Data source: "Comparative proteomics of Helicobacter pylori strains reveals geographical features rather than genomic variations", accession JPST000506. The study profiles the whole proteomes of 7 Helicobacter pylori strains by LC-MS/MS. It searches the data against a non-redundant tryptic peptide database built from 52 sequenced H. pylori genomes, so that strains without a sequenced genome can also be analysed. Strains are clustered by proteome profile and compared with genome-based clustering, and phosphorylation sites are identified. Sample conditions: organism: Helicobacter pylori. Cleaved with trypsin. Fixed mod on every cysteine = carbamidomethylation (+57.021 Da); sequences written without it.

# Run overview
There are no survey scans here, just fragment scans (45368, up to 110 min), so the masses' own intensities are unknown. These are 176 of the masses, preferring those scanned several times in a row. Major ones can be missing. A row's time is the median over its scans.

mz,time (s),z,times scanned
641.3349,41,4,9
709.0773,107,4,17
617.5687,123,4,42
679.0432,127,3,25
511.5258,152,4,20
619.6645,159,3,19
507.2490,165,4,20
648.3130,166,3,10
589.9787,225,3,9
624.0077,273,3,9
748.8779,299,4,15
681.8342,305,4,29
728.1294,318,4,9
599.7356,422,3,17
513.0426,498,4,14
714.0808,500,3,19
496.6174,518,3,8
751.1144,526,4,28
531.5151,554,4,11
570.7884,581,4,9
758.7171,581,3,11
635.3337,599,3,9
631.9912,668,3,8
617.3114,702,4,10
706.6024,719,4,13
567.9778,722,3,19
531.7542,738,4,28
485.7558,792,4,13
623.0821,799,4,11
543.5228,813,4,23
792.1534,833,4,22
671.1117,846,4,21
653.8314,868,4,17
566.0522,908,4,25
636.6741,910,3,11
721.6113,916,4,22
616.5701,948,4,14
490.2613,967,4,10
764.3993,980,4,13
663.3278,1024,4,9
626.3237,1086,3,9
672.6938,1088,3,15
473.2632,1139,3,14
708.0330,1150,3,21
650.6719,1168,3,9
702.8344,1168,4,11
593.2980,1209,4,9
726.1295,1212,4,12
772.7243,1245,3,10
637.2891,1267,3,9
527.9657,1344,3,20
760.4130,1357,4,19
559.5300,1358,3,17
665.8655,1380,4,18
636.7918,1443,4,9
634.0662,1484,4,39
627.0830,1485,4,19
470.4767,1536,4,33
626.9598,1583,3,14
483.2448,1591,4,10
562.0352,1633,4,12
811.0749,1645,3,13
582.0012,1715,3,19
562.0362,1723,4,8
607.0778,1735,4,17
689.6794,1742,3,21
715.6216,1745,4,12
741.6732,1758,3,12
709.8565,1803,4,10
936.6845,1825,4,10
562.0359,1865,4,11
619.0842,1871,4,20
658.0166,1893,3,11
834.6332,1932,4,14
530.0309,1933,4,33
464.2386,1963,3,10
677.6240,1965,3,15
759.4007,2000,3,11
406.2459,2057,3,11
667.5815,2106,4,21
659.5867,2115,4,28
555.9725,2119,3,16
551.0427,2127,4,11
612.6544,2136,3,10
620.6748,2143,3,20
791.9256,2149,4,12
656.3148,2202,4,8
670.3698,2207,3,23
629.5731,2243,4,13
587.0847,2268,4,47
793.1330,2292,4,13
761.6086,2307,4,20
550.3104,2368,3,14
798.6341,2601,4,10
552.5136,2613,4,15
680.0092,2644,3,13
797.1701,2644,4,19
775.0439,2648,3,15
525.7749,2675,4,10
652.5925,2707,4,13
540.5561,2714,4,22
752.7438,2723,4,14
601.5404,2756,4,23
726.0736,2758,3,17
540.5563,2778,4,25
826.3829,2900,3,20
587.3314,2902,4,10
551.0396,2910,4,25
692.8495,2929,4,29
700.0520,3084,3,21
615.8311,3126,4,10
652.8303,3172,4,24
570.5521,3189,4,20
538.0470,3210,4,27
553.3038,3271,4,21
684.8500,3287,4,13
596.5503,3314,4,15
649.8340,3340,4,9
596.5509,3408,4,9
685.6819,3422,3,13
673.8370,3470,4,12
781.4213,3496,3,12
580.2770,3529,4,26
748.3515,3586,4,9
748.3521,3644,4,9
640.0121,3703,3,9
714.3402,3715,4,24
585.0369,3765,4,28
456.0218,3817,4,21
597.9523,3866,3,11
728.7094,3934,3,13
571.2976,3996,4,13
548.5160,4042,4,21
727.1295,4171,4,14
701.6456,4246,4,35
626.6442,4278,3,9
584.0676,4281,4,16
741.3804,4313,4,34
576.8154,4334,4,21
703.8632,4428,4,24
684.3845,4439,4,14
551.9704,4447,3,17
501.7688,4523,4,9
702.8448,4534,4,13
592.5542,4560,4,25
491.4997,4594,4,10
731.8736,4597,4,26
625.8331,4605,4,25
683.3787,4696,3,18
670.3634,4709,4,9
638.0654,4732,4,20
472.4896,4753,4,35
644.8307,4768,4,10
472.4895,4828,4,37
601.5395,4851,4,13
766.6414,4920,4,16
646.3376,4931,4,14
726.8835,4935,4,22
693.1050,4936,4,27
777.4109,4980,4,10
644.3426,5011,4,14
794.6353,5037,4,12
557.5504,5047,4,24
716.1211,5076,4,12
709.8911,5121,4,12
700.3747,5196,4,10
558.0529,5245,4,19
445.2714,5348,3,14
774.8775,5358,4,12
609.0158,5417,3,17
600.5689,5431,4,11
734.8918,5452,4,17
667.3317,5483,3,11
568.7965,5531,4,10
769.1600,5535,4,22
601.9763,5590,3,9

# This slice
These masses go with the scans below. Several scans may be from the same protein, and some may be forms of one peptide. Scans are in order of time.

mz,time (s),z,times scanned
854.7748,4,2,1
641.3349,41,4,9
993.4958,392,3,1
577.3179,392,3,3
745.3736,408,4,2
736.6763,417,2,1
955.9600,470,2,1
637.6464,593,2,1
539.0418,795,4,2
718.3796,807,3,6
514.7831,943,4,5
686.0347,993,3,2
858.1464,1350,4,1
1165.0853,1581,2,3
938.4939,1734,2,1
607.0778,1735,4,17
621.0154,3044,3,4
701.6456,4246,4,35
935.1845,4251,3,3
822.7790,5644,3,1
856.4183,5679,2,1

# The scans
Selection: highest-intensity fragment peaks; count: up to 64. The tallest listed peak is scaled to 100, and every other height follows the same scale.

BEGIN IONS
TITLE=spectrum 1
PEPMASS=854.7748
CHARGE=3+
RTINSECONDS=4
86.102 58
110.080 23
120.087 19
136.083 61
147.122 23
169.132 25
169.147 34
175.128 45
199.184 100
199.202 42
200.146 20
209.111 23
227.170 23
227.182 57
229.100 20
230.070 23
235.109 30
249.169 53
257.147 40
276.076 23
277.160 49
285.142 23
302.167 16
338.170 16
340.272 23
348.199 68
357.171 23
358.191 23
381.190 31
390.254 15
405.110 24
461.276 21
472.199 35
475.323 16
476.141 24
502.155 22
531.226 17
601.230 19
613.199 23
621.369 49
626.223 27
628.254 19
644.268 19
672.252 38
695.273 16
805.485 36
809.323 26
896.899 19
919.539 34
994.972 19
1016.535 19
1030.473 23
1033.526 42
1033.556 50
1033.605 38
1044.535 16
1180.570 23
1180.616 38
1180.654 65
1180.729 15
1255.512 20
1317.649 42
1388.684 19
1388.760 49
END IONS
Match: LILYAPVCDEAHFNNAIAYLVR
Confidence: 0.99
Protein: L-glutamate gamma-semialdehyde dehydrogenase (F7218_02085, A0A7K1NZN3)
Fragment ions: 621.369 = y5, 805.485 = y7, 919.539 = y8, 1033.556 = y9, 1180.654 = y10, 1317.649 = y11, 1388.760 = y12, 896.899 = y15(2+), 994.972 = y17(2+), 1030.473 = y18(2+), 227.170 = b2, 340.272 = b3, 1016.535 = y9-17, 199.184 = a2, 405.110 = internal CDE, 461.276 = internal ILYA, 476.141 = internal CDEA, 601.230 = internal PVCDE, 672.252 = internal PVCDEA

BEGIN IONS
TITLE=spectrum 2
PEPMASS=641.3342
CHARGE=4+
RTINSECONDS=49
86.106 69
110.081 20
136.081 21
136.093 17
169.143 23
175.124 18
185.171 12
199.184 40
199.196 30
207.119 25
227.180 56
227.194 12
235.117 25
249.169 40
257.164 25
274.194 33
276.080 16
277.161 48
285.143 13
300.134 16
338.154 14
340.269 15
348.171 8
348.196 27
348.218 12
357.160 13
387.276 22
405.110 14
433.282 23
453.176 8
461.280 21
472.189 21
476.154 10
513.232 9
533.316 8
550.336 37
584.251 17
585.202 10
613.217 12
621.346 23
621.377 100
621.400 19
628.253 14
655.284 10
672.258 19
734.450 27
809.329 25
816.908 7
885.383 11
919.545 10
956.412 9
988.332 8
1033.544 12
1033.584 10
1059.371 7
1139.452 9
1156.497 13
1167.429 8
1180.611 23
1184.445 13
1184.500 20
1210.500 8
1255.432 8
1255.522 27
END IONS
Same neutral mass as scan 1, at another charge. Recurring here: that scan's b3, y5 and y8.
Match: LILYAPVCDEAHFNNAIAYLVR
Confidence: 0.99
Protein: L-glutamate gamma-semialdehyde dehydrogenase (F7218_02085, A0A7K1NZN3)
Fragment ions: 175.124 = y1, 274.194 = y2, 387.276 = y3, 550.336 = y4, 621.377 = y5, 734.450 = y6, 919.545 = y8, 1033.584 = y9, 1180.611 = y10, 816.908 = y14(2+), 227.180 = b2, 340.269 = b3, 257.164 = y2-17, 533.316 = y4-17, 199.184 = a2, 300.134 = internal NNA, 338.154 = internal EAH, 348.196 = internal LYA, 357.160 = internal PVC, 405.110 = internal CDE, 453.176 = internal DEAH, 461.280 = internal ILYA, 472.189 = internal PVCD, 476.154 = internal CDEA, 513.232 = internal HFNN

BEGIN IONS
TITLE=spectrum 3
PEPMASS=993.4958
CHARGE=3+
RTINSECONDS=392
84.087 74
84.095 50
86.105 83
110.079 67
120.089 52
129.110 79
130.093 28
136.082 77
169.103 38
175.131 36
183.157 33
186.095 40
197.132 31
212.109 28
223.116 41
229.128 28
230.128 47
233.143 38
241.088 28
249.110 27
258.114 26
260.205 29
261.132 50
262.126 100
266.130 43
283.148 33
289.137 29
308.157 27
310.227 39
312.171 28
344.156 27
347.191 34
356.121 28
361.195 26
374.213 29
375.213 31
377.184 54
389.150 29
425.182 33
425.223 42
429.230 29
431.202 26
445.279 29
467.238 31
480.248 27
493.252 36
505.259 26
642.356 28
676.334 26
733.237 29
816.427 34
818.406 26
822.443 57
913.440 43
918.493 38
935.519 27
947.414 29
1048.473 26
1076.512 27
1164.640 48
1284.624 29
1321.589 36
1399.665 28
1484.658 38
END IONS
Match: KVGIFNYITQFVNIHQEEEDENALK
Confidence: 0.90
Protein: L-glutamate gamma-semialdehyde dehydrogenase (F7218_02085, A0A7K1NZN3)
Fragment ions: 260.205 = y2, 445.279 = y4, 818.406 = y7, 947.414 = y8, 1076.512 = y9, 822.443 = b7, 935.519 = b8, 1164.640 = b10, 642.356 = b6-17, 918.493 = b8-17

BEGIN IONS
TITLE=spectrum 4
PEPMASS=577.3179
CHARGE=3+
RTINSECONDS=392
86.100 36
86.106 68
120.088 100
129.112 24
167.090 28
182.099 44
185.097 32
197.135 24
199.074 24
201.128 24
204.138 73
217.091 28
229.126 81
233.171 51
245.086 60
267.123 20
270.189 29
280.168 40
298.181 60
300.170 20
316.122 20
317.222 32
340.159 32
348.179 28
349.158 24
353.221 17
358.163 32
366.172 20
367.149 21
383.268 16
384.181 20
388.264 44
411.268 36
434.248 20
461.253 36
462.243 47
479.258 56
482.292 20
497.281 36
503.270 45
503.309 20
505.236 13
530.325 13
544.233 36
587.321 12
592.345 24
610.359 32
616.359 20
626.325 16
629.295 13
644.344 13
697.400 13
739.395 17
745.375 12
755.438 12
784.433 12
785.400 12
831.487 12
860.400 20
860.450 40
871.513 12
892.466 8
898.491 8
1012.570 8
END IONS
Match: QAPSIIFIDEIDAIGK
Confidence: 0.99
Protein: ATP-dependent zinc metalloprotease FtsH (ftsH, P71408)
Fragment ions: 204.138 = y2, 317.222 = y3, 388.264 = y4, 503.270 = y5, 616.359 = y6, 860.450 = y8, 384.181 = b4, 497.281 = b5, 610.359 = b6, 300.170 = y6-17(2+), 182.099 = b2-18, 366.172 = b4-18, 367.149 = b4-17, 479.258 = b5-18, 592.345 = b6-18, 739.395 = b7-18, 280.168 = internal PSI-18, 298.181 = internal PSI, 340.159 = internal IDE-18, 358.163 = internal IDE, 411.268 = internal PSII, 505.236 = internal FIDE, 86.100 = imm L/I

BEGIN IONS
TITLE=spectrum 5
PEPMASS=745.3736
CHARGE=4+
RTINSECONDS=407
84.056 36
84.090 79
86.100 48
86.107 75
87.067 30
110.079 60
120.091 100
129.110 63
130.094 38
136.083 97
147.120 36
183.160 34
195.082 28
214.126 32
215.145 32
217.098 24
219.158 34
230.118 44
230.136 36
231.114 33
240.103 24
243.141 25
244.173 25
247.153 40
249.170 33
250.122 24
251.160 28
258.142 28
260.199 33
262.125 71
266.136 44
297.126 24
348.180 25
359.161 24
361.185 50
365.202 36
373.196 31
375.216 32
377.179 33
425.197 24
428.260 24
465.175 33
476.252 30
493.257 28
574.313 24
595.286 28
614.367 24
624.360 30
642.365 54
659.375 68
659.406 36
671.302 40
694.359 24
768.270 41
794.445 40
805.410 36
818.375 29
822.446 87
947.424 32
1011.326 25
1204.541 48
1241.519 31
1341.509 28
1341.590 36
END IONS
The same neutral mass as scan 3, at another charge and at about the same time. The peaks in common include that scan's b7, y2 and y8.
Match: KVGIFNYITQFVNIHQEEEDENALK
Confidence: 0.90
Protein: L-glutamate gamma-semialdehyde dehydrogenase (F7218_02085, A0A7K1NZN3)
Fragment ions: 260.199 = y2, 574.313 = y5, 818.375 = y7, 947.424 = y8, 1204.541 = y10, 1341.590 = y11, 671.302 = y11(2+), 659.375 = b6, 822.446 = b7, 428.260 = y4-17, 642.365 = b6-17, 805.410 = b7-17, 794.445 = a7, 361.185 = internal FVN, 377.179 = internal TQF, 476.252 = internal TQFV, 493.257 = internal NIHQ

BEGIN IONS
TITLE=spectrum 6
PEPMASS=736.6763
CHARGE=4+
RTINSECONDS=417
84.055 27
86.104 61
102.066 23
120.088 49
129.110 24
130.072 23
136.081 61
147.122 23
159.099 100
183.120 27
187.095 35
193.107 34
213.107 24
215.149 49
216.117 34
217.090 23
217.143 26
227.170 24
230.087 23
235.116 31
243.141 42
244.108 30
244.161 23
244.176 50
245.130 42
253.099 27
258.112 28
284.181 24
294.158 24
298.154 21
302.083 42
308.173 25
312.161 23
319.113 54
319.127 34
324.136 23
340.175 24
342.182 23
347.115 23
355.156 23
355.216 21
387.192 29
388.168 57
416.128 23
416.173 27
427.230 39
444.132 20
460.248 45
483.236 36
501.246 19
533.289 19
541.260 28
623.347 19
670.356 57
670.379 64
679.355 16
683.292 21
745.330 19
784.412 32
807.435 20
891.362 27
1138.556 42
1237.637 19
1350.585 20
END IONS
Match: no reliable match

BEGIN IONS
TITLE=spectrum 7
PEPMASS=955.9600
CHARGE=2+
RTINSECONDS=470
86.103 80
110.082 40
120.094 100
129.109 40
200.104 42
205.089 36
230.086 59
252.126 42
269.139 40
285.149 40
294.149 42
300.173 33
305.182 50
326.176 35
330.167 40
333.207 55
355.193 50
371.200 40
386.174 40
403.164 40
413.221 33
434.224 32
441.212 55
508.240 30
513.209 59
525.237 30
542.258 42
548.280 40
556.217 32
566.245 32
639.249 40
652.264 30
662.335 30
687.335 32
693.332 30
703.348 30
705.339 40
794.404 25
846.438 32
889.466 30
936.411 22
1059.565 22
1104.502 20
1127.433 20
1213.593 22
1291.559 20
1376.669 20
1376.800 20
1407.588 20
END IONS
Match: DNASFGIFGGVAIGGNTWK
Confidence: 0.90
Protein: Hop family outer membrane protein HopE (hopE, A0A0L0Q522)
Fragment ions: 333.207 = y2, 434.224 = y3, 548.280 = y4, 662.335 = y6, 846.438 = y8, 1059.565 = y11, 230.086 = b2, 705.339 = b7, 889.466 = y18-18(2+), 687.335 = b7-18

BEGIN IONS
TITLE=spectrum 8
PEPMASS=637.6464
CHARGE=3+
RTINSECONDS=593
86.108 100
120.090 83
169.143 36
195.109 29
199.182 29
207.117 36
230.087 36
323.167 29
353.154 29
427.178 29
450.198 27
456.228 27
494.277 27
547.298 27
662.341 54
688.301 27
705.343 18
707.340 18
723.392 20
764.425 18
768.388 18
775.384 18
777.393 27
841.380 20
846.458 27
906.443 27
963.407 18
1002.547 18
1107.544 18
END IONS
The same neutral mass as scan 7, in a different charge state, but 2 min later. The peaks in common include that scan's b2, b7, y6 and y8.
Match: DNASFGIFGGVAIGGNTWK
Confidence: 0.90
Protein: Hop family outer membrane protein HopE (hopE, A0A0L0Q522)
Fragment ions: 662.341 = y6, 775.384 = y7, 846.458 = y8, 1002.547 = y10, 230.087 = b2, 705.343 = b7, 323.167 = y6-17(2+), 688.301 = b7-17

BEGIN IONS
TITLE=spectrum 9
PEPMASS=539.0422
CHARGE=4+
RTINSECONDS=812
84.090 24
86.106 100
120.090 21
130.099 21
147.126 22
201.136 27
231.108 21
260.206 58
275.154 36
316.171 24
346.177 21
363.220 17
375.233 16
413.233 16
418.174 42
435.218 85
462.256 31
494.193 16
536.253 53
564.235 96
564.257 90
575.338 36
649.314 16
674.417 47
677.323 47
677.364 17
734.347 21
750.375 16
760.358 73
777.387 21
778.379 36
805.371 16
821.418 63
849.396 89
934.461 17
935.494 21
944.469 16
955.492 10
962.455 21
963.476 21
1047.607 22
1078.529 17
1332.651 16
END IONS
Match: RYDELTALLSSTEVISDIK
Confidence: 0.99
Protein: a variant or close relative of Peptide chain release factor 1 (prfA, P55998)
Fragment ions: 260.206 = y2, 375.233 = y3, 462.256 = y4, 575.338 = y5, 674.417 = y6, 1078.529 = y10, 564.235 = b4, 677.323 = b5, 778.379 = b6, 849.396 = b7, 418.174 = b3-17, 760.358 = b6-18, 944.469 = b8-18, 1332.651 = b12-18, 536.253 = a4, 750.375 = a6, 821.418 = a7

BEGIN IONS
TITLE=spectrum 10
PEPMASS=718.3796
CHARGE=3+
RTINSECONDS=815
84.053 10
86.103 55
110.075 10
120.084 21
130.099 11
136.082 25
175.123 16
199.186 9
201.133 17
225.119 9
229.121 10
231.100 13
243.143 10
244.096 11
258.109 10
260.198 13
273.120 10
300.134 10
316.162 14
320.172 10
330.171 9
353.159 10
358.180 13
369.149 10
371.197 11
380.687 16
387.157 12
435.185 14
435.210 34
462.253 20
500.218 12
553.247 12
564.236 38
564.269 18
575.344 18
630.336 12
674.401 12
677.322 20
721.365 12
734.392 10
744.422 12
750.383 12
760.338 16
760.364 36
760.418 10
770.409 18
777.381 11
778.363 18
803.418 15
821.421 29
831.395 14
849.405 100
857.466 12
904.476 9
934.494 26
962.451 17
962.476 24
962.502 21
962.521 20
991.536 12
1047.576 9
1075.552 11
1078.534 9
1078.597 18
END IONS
Same neutral mass as scan 9, at another charge and at about the same time. Recurring here: scan 9's b4, b5, b6, b7, y4, y5, y6 and y10.
Match: RYDELTALLSSTEVISDIK
Confidence: 0.99
Protein: a variant or close relative of Peptide chain release factor 1 (prfA, P55998)
Fragment ions: 260.198 = y2, 462.253 = y4, 575.344 = y5, 674.401 = y6, 803.418 = y7, 904.476 = y8, 991.536 = y9, 1078.534 = y10, 320.172 = b2, 435.210 = b3, 564.236 = b4, 677.322 = b5, 778.363 = b6, 849.405 = b7, 962.502 = b8, 1075.552 = b9, 330.171 = b5-18(2+), 760.364 = b6-18, 380.687 = b6-18(2+), 831.395 = b7-18, 750.383 = a6, 821.421 = a7, 934.494 = a8, 1047.576 = a9

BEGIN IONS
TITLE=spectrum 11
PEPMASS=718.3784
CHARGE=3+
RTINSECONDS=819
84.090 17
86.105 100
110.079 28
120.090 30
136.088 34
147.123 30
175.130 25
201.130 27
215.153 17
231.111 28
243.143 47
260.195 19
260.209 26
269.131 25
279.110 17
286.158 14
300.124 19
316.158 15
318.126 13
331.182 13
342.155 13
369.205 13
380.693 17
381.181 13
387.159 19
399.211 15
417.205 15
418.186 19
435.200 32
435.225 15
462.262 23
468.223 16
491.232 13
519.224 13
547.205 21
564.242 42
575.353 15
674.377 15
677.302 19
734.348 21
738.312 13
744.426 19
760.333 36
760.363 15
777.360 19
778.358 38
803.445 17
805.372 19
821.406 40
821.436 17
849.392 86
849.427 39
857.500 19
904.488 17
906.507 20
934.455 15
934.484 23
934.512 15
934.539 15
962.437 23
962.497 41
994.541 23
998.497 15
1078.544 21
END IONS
The same precursor as scan 10 and at about the same time. The peaks in common include that scan's b4, b6, b8, y2, y4, y5, y8 and y10.
Match: RYDELTALLSSTEVISDIK
Confidence: 0.99
Protein: a variant or close relative of Peptide chain release factor 1 (prfA, P55998)
Fragment ions: 260.195 = y2, 462.262 = y4, 575.353 = y5, 803.445 = y7, 904.488 = y8, 1078.544 = y10, 435.200 = b3, 564.242 = b4, 677.302 = b5, 778.358 = b6, 849.427 = b7, 962.497 = b8, 418.186 = b3-17, 547.205 = b4-17, 760.363 = b6-18, 380.693 = b6-18(2+), 381.181 = b6-17(2+), 821.406 = a7, 934.484 = a8, 318.126 = internal STE

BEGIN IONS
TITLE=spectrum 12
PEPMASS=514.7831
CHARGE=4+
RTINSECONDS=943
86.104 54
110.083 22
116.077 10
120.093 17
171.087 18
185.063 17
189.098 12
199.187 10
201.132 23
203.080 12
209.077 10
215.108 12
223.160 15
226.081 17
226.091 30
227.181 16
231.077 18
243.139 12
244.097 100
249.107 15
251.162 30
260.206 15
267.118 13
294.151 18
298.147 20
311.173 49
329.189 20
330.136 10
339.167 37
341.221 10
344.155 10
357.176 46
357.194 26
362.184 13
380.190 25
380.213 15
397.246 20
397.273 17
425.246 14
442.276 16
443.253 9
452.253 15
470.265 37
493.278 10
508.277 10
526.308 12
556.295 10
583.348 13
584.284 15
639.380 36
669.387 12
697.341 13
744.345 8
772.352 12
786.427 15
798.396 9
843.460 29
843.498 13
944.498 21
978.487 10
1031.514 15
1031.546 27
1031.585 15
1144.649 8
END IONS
Match: ENIIIVDDLSTGFLEHIK
Confidence: 0.50
Lower-ranked matches: ENIIIVDDLSTGFLEHLK, 0.50
The I/L forms fit the peaks equally well.
Protein: UDP-glucose 4-epimerase (AM496_02940, A0ABD4B601)
Fragment ions for the leading candidate: 260.206 = y2, 397.246 = y3, 526.308 = y4, 639.380 = y5, 786.427 = y6, 843.460 = y7, 944.498 = y8, 1031.546 = y9, 1144.649 = y10, 244.097 = b2, 357.176 = b3, 470.265 = b4, 583.348 = b5, 508.277 = y4-18, 226.081 = b2-18, 339.167 = b3-18, 452.253 = b4-18, 329.189 = a3, 341.221 = internal NII, 362.184 = internal LEH-18, 380.190 = internal LEH, 493.278 = internal LEHI

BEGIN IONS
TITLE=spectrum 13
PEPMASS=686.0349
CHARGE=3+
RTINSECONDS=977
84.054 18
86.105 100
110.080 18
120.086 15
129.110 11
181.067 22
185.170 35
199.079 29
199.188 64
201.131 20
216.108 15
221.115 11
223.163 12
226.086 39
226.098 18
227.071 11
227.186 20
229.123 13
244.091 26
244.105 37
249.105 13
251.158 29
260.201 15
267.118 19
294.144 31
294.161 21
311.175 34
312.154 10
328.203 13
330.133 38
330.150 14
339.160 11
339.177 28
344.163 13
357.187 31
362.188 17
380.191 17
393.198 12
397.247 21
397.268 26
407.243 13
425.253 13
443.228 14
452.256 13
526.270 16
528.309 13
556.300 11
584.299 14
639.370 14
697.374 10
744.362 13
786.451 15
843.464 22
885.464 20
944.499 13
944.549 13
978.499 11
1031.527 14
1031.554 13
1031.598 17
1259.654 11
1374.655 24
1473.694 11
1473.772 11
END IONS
Match: ENIIIVDDLSTGFLEHIK
Confidence: 0.50
Lower-ranked matches: ENIIIVDDLSTGFLEHLK, 0.50
The I/L forms fit the peaks equally well.
Protein: UDP-glucose 4-epimerase (AM496_02940, A0ABD4B601)
Fragment ions for the leading candidate: 260.201 = y2, 397.247 = y3, 639.370 = y5, 786.451 = y6, 843.464 = y7, 944.499 = y8, 1031.554 = y9, 1259.654 = y11, 1374.655 = y12, 1473.772 = y13, 244.091 = b2, 357.187 = b3, 311.175 = y5-18(2+), 226.086 = b2-18, 227.071 = b2-17, 339.160 = b3-18, 452.256 = b4-18, 380.191 = internal LEH

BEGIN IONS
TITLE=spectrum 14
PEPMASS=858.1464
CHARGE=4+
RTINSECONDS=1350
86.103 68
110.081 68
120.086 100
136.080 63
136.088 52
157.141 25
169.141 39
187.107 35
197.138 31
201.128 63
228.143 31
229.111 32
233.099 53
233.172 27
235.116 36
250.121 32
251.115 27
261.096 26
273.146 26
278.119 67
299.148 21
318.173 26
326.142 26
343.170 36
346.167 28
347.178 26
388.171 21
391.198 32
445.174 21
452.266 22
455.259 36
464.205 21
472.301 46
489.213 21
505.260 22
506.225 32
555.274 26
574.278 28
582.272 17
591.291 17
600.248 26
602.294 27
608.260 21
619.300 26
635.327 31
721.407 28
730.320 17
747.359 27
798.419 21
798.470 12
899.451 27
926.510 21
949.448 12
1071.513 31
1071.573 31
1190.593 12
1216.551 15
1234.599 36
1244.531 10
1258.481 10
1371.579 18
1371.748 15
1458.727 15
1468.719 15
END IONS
Match: unassigned

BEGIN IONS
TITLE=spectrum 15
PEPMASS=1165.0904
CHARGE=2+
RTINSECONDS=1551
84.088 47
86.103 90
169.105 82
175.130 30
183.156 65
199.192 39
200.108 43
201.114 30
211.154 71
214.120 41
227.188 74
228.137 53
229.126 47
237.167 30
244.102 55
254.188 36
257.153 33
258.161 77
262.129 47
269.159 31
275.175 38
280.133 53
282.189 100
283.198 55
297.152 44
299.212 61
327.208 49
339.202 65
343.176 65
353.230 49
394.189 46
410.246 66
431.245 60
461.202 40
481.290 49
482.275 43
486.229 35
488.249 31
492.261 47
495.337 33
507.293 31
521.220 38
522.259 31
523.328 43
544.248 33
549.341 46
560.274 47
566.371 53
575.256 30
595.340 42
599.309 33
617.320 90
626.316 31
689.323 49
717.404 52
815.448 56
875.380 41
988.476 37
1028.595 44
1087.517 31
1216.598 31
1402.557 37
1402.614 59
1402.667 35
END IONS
Match: IILNVNFIGEEVLGEEEANAR
Confidence: 0.90
Protein: L-glutamate gamma-semialdehyde dehydrogenase (F7218_02085, A0A7K1NZN3)
Fragment ions: 431.245 = y4, 560.274 = y5, 689.323 = y6, 875.380 = y8, 988.476 = y9, 1087.517 = y10, 1216.598 = y11, 1402.667 = y13, 229.126 = y2-17, 343.176 = y3-17

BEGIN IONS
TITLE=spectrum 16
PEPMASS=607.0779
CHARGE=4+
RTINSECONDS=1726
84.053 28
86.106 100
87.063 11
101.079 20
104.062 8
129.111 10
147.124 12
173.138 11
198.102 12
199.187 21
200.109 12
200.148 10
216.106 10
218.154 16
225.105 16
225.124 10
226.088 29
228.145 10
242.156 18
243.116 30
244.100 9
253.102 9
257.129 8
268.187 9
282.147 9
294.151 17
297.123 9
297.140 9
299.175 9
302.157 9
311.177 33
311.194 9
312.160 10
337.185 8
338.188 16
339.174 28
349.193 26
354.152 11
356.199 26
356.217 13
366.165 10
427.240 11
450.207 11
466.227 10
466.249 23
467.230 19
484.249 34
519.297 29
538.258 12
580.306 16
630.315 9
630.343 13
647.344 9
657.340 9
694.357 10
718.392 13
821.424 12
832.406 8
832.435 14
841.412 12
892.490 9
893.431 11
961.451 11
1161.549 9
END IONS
Match: QNIQLNQALIQSLENAQGLMAK
Confidence: 0.99
Protein: Chaperone protein ClpB (HGK51_01360, A0ABD7CAX2)
Fragment ions: 218.154 = y2, 349.193 = y3, 519.297 = y5, 647.344 = y6, 718.392 = y7, 832.435 = y8, 961.451 = y9, 1161.549 = y11, 243.116 = b2, 356.199 = b3, 484.249 = b4, 630.315 = y6-17, 225.105 = b2-18, 226.088 = b2-17, 338.188 = b3-18, 339.174 = b3-17, 466.249 = b4-18, 467.230 = b4-17, 580.306 = b5-17, 694.357 = b6-17, 821.424 = b7-18, 892.490 = b8-18, 893.431 = b8-17, 257.129 = internal AQG, 299.175 = internal QGL, 302.157 = internal GLM

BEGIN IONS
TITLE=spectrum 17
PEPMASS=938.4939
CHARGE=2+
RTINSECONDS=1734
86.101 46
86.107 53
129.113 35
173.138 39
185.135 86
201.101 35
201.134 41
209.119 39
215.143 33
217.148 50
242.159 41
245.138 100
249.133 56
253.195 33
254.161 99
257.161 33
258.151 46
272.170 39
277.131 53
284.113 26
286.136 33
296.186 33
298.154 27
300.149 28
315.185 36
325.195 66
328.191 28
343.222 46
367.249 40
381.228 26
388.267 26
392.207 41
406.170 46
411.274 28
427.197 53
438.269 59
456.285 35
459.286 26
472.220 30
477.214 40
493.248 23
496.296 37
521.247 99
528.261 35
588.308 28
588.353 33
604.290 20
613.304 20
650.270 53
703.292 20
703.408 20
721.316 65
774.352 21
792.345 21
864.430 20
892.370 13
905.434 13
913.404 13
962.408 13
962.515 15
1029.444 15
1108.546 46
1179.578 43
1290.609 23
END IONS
Match: ALASLLQAPFFEEALQK
Confidence: 0.45
Lower-ranked matches: ALASLIQAPFFEEALQK, 0.45
The I/L forms fit the peaks equally well.
Protein: Ribosomal RNA small subunit methyltransferase A (rsmA, A0AAW9KQ42)
Fragment ions for the leading candidate: 388.267 = y3, 459.286 = y4, 588.353 = y5, 864.430 = y7, 1108.546 = y9, 1179.578 = y10, 185.135 = b2, 456.285 = b5, 257.161 = y2-18, 258.151 = y2-17, 1290.609 = y11-17, 325.195 = b4-18, 438.269 = b5-18, 721.316 = internal PFFEEA

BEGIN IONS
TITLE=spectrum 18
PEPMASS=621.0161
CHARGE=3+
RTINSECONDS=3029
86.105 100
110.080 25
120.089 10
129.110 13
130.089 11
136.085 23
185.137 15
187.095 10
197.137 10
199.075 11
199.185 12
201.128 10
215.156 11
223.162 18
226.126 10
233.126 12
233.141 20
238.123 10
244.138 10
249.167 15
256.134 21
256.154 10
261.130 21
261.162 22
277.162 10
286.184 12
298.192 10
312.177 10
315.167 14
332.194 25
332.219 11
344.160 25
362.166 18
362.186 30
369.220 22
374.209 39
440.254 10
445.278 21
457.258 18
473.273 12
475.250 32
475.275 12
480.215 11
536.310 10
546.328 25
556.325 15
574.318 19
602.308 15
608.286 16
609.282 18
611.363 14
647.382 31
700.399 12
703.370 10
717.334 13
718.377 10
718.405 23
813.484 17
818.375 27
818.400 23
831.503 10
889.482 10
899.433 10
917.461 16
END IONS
Match: TPYLVEDVIIATTLANK
Confidence: 0.99
Protein: Ribosomal silencing factor RsfS (ybeB, A0A377IQW4)
Fragment ions: 261.162 = y2, 332.194 = y3, 445.278 = y4, 546.328 = y5, 647.382 = y6, 718.405 = y7, 831.503 = y8, 362.166 = b3, 475.250 = b4, 574.318 = b5, 703.370 = b6, 818.400 = b7, 917.461 = b8, 130.089 = y1-17, 244.138 = y2-17, 315.167 = y3-17, 700.399 = y7-18, 813.484 = y8-18, 344.160 = b3-18, 457.258 = b4-18, 556.325 = b5-18, 899.433 = b8-18, 889.482 = a8, 374.209 = internal PYL, 473.273 = internal PYLV

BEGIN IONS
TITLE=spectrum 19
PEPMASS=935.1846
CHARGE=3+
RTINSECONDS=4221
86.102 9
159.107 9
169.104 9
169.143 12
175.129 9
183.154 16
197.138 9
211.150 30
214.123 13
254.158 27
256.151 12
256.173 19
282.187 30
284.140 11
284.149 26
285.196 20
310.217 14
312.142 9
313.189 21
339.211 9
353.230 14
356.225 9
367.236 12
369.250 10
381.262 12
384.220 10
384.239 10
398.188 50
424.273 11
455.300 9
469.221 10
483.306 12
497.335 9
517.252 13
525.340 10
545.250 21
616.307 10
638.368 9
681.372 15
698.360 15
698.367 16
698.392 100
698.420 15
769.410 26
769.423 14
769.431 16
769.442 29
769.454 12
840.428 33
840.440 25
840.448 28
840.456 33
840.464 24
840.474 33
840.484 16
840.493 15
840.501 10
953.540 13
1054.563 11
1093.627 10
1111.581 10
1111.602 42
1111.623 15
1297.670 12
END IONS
Match: GVGVVIAPWNFPVGISVGTIAAPLAAGNR
Confidence: 0.90
Protein: L-glutamate gamma-semialdehyde dehydrogenase (F7218_02085, A0A7K1NZN3)
Fragment ions: 698.392 = y7, 769.431 = y8, 840.464 = y9, 953.540 = y10, 1111.623 = y12, 214.123 = b3, 313.189 = b4, 525.340 = b6, 681.372 = y7-17, 1093.627 = y12-18, 285.196 = a4, 367.236 = internal PVGI, 369.250 = internal GVVI, 398.188 = internal PWN, 469.221 = internal APWN, 545.250 = internal PWNF

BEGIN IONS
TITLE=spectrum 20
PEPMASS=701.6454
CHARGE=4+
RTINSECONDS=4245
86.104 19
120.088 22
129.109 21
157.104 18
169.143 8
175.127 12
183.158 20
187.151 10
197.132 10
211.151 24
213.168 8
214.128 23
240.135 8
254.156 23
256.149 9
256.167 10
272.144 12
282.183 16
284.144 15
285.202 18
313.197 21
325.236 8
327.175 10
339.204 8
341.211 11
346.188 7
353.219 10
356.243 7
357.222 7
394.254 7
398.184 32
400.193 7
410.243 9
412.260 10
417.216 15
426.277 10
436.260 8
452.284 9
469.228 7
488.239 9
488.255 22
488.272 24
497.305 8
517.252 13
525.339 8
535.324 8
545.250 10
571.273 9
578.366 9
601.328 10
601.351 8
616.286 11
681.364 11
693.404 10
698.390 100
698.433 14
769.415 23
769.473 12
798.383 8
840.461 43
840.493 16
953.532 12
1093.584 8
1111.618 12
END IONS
Same neutral mass as scan 19, in a different charge state and at about the same time. The peaks in common include that scan's b4, b6, y7, y8, y9, y10 and y12.
Match: GVGVVIAPWNFPVGISVGTIAAPLAAGNR
Confidence: 0.90
Protein: L-glutamate gamma-semialdehyde dehydrogenase (F7218_02085, A0A7K1NZN3)
Fragment ions: 346.188 = y3, 417.216 = y4, 488.255 = y5, 601.351 = y6, 698.390 = y7, 769.415 = y8, 840.461 = y9, 953.532 = y10, 1111.618 = y12, 313.197 = b4, 412.260 = b5, 525.339 = b6, 693.404 = b8, 157.104 = y1-18, 272.144 = y2-17, 400.193 = y4-17, 681.364 = y7-17, 1093.584 = y12-18, 394.254 = b5-18, 578.366 = b7-18, 240.135 = internal AAP, 256.167 = internal VGV, 282.183 = internal IAP, 353.219 = internal IAAP, 398.184 = internal PWN, 410.243 = internal PLAAG, 545.250 = internal PWNF

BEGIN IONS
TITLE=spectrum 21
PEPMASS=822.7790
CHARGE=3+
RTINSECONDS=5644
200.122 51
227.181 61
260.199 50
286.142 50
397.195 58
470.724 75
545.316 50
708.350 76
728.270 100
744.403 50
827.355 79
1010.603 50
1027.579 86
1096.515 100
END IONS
Match: NTHGTGCVLSSLIVGLLAQGLDLK
Confidence: 0.90
Protein: hydroxymethylpyrimidine kinase (B0X64_07815, A0A4Y4XHJ7)
Fragment ions: 260.199 = y2, 545.316 = y5, 744.403 = y7, 1027.579 = y10, 728.270 = b7, 827.355 = b8, 470.724 = b9(2+), 1010.603 = y10-17, 1096.515 = b11-18, 286.142 = internal GLD

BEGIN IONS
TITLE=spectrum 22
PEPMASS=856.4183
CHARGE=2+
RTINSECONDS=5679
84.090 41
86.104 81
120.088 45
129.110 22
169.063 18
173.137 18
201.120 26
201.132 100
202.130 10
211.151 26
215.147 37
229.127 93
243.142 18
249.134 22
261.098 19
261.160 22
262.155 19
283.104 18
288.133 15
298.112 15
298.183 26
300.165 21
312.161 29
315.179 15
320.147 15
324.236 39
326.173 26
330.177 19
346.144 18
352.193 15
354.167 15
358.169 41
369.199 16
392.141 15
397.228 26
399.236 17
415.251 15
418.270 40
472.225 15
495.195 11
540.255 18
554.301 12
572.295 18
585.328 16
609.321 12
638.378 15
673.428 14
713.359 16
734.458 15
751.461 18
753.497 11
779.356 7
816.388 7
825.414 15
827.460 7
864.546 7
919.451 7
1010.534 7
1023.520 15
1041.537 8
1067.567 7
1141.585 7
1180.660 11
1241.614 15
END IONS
Match: DLELTVESFMESIAK
Confidence: 0.90
Protein: L-glutamate gamma-semialdehyde dehydrogenase (F7218_02085, A0A7K1NZN3)
Fragment ions: 418.270 = y4, 825.414 = y7, 1041.537 = y9, 1241.614 = y11, 229.127 = b2, 358.169 = b3, 572.295 = b5, 1023.520 = y9-18, 554.301 = b5-18, 201.120 = a2, 330.177 = a3, 495.195 = internal ESFM

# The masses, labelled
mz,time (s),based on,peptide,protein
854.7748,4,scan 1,LILYAPVCDEAHFNNAIAYLVR,L-glutamate gamma-semialdehyde dehydrogenase (A0A7K1NZN3)
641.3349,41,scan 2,LILYAPVCDEAHFNNAIAYLVR,L-glutamate gamma-semialdehyde dehydrogenase (A0A7K1NZN3)
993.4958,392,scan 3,KVGIFNYITQFVNIHQEEEDENALK,L-glutamate gamma-semialdehyde dehydrogenase (A0A7K1NZN3)
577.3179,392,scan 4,QAPSIIFIDEIDAIGK,ftsH
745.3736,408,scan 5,KVGIFNYITQFVNIHQEEEDENALK,L-glutamate gamma-semialdehyde dehydrogenase (A0A7K1NZN3)
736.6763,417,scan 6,unassigned,-
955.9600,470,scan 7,DNASFGIFGGVAIGGNTWK,hopE
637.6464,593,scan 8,DNASFGIFGGVAIGGNTWK,hopE
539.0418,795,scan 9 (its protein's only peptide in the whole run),RYDELTALLSSTEVISDIK,a variant or close relative of prfA (rests on one peptide)
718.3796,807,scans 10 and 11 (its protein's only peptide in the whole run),RYDELTALLSSTEVISDIK,a variant or close relative of prfA (rests on one peptide)
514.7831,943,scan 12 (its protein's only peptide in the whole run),ENIIIVDDLSTGFLEHIK (I or L uncertain),UDP-glucose 4-epimerase (A0ABD4B601) (rests on one peptide)
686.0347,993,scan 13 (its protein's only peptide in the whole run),ENIIIVDDLSTGFLEHIK (I or L uncertain),UDP-glucose 4-epimerase (A0ABD4B601) (rests on one peptide)
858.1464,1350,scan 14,unassigned,-
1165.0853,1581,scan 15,IILNVNFIGEEVLGEEEANAR,L-glutamate gamma-semialdehyde dehydrogenase (A0A7K1NZN3)
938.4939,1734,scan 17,ALASLLQAPFFEEALQK (I or L uncertain),rsmA
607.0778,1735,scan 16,QNIQLNQALIQSLENAQGLMAK,Chaperone protein ClpB (A0ABD7CAX2)
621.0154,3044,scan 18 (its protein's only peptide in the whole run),TPYLVEDVIIATTLANK,ybeB (rests on one peptide)
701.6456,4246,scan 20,GVGVVIAPWNFPVGISVGTIAAPLAAGNR,L-glutamate gamma-semialdehyde dehydrogenase (A0A7K1NZN3)
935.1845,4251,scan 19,GVGVVIAPWNFPVGISVGTIAAPLAAGNR,L-glutamate gamma-semialdehyde dehydrogenase (A0A7K1NZN3)
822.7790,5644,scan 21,NTHGTGCVLSSLIVGLLAQGLDLK,hydroxymethylpyrimidine kinase (A0A4Y4XHJ7)
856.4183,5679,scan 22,DLELTVESFMESIAK,L-glutamate gamma-semialdehyde dehydrogenase (A0A7K1NZN3)

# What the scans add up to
- Scans 1, 2, 3, 5, 15, 19, 20 and 22: 5 peptides of L-glutamate gamma-semialdehyde dehydrogenase (F7218_02085, A0A7K1NZN3). These scans cover residues 138-158, 230-244, 388-409, 635-663 and 952-976 of its 1185 residues.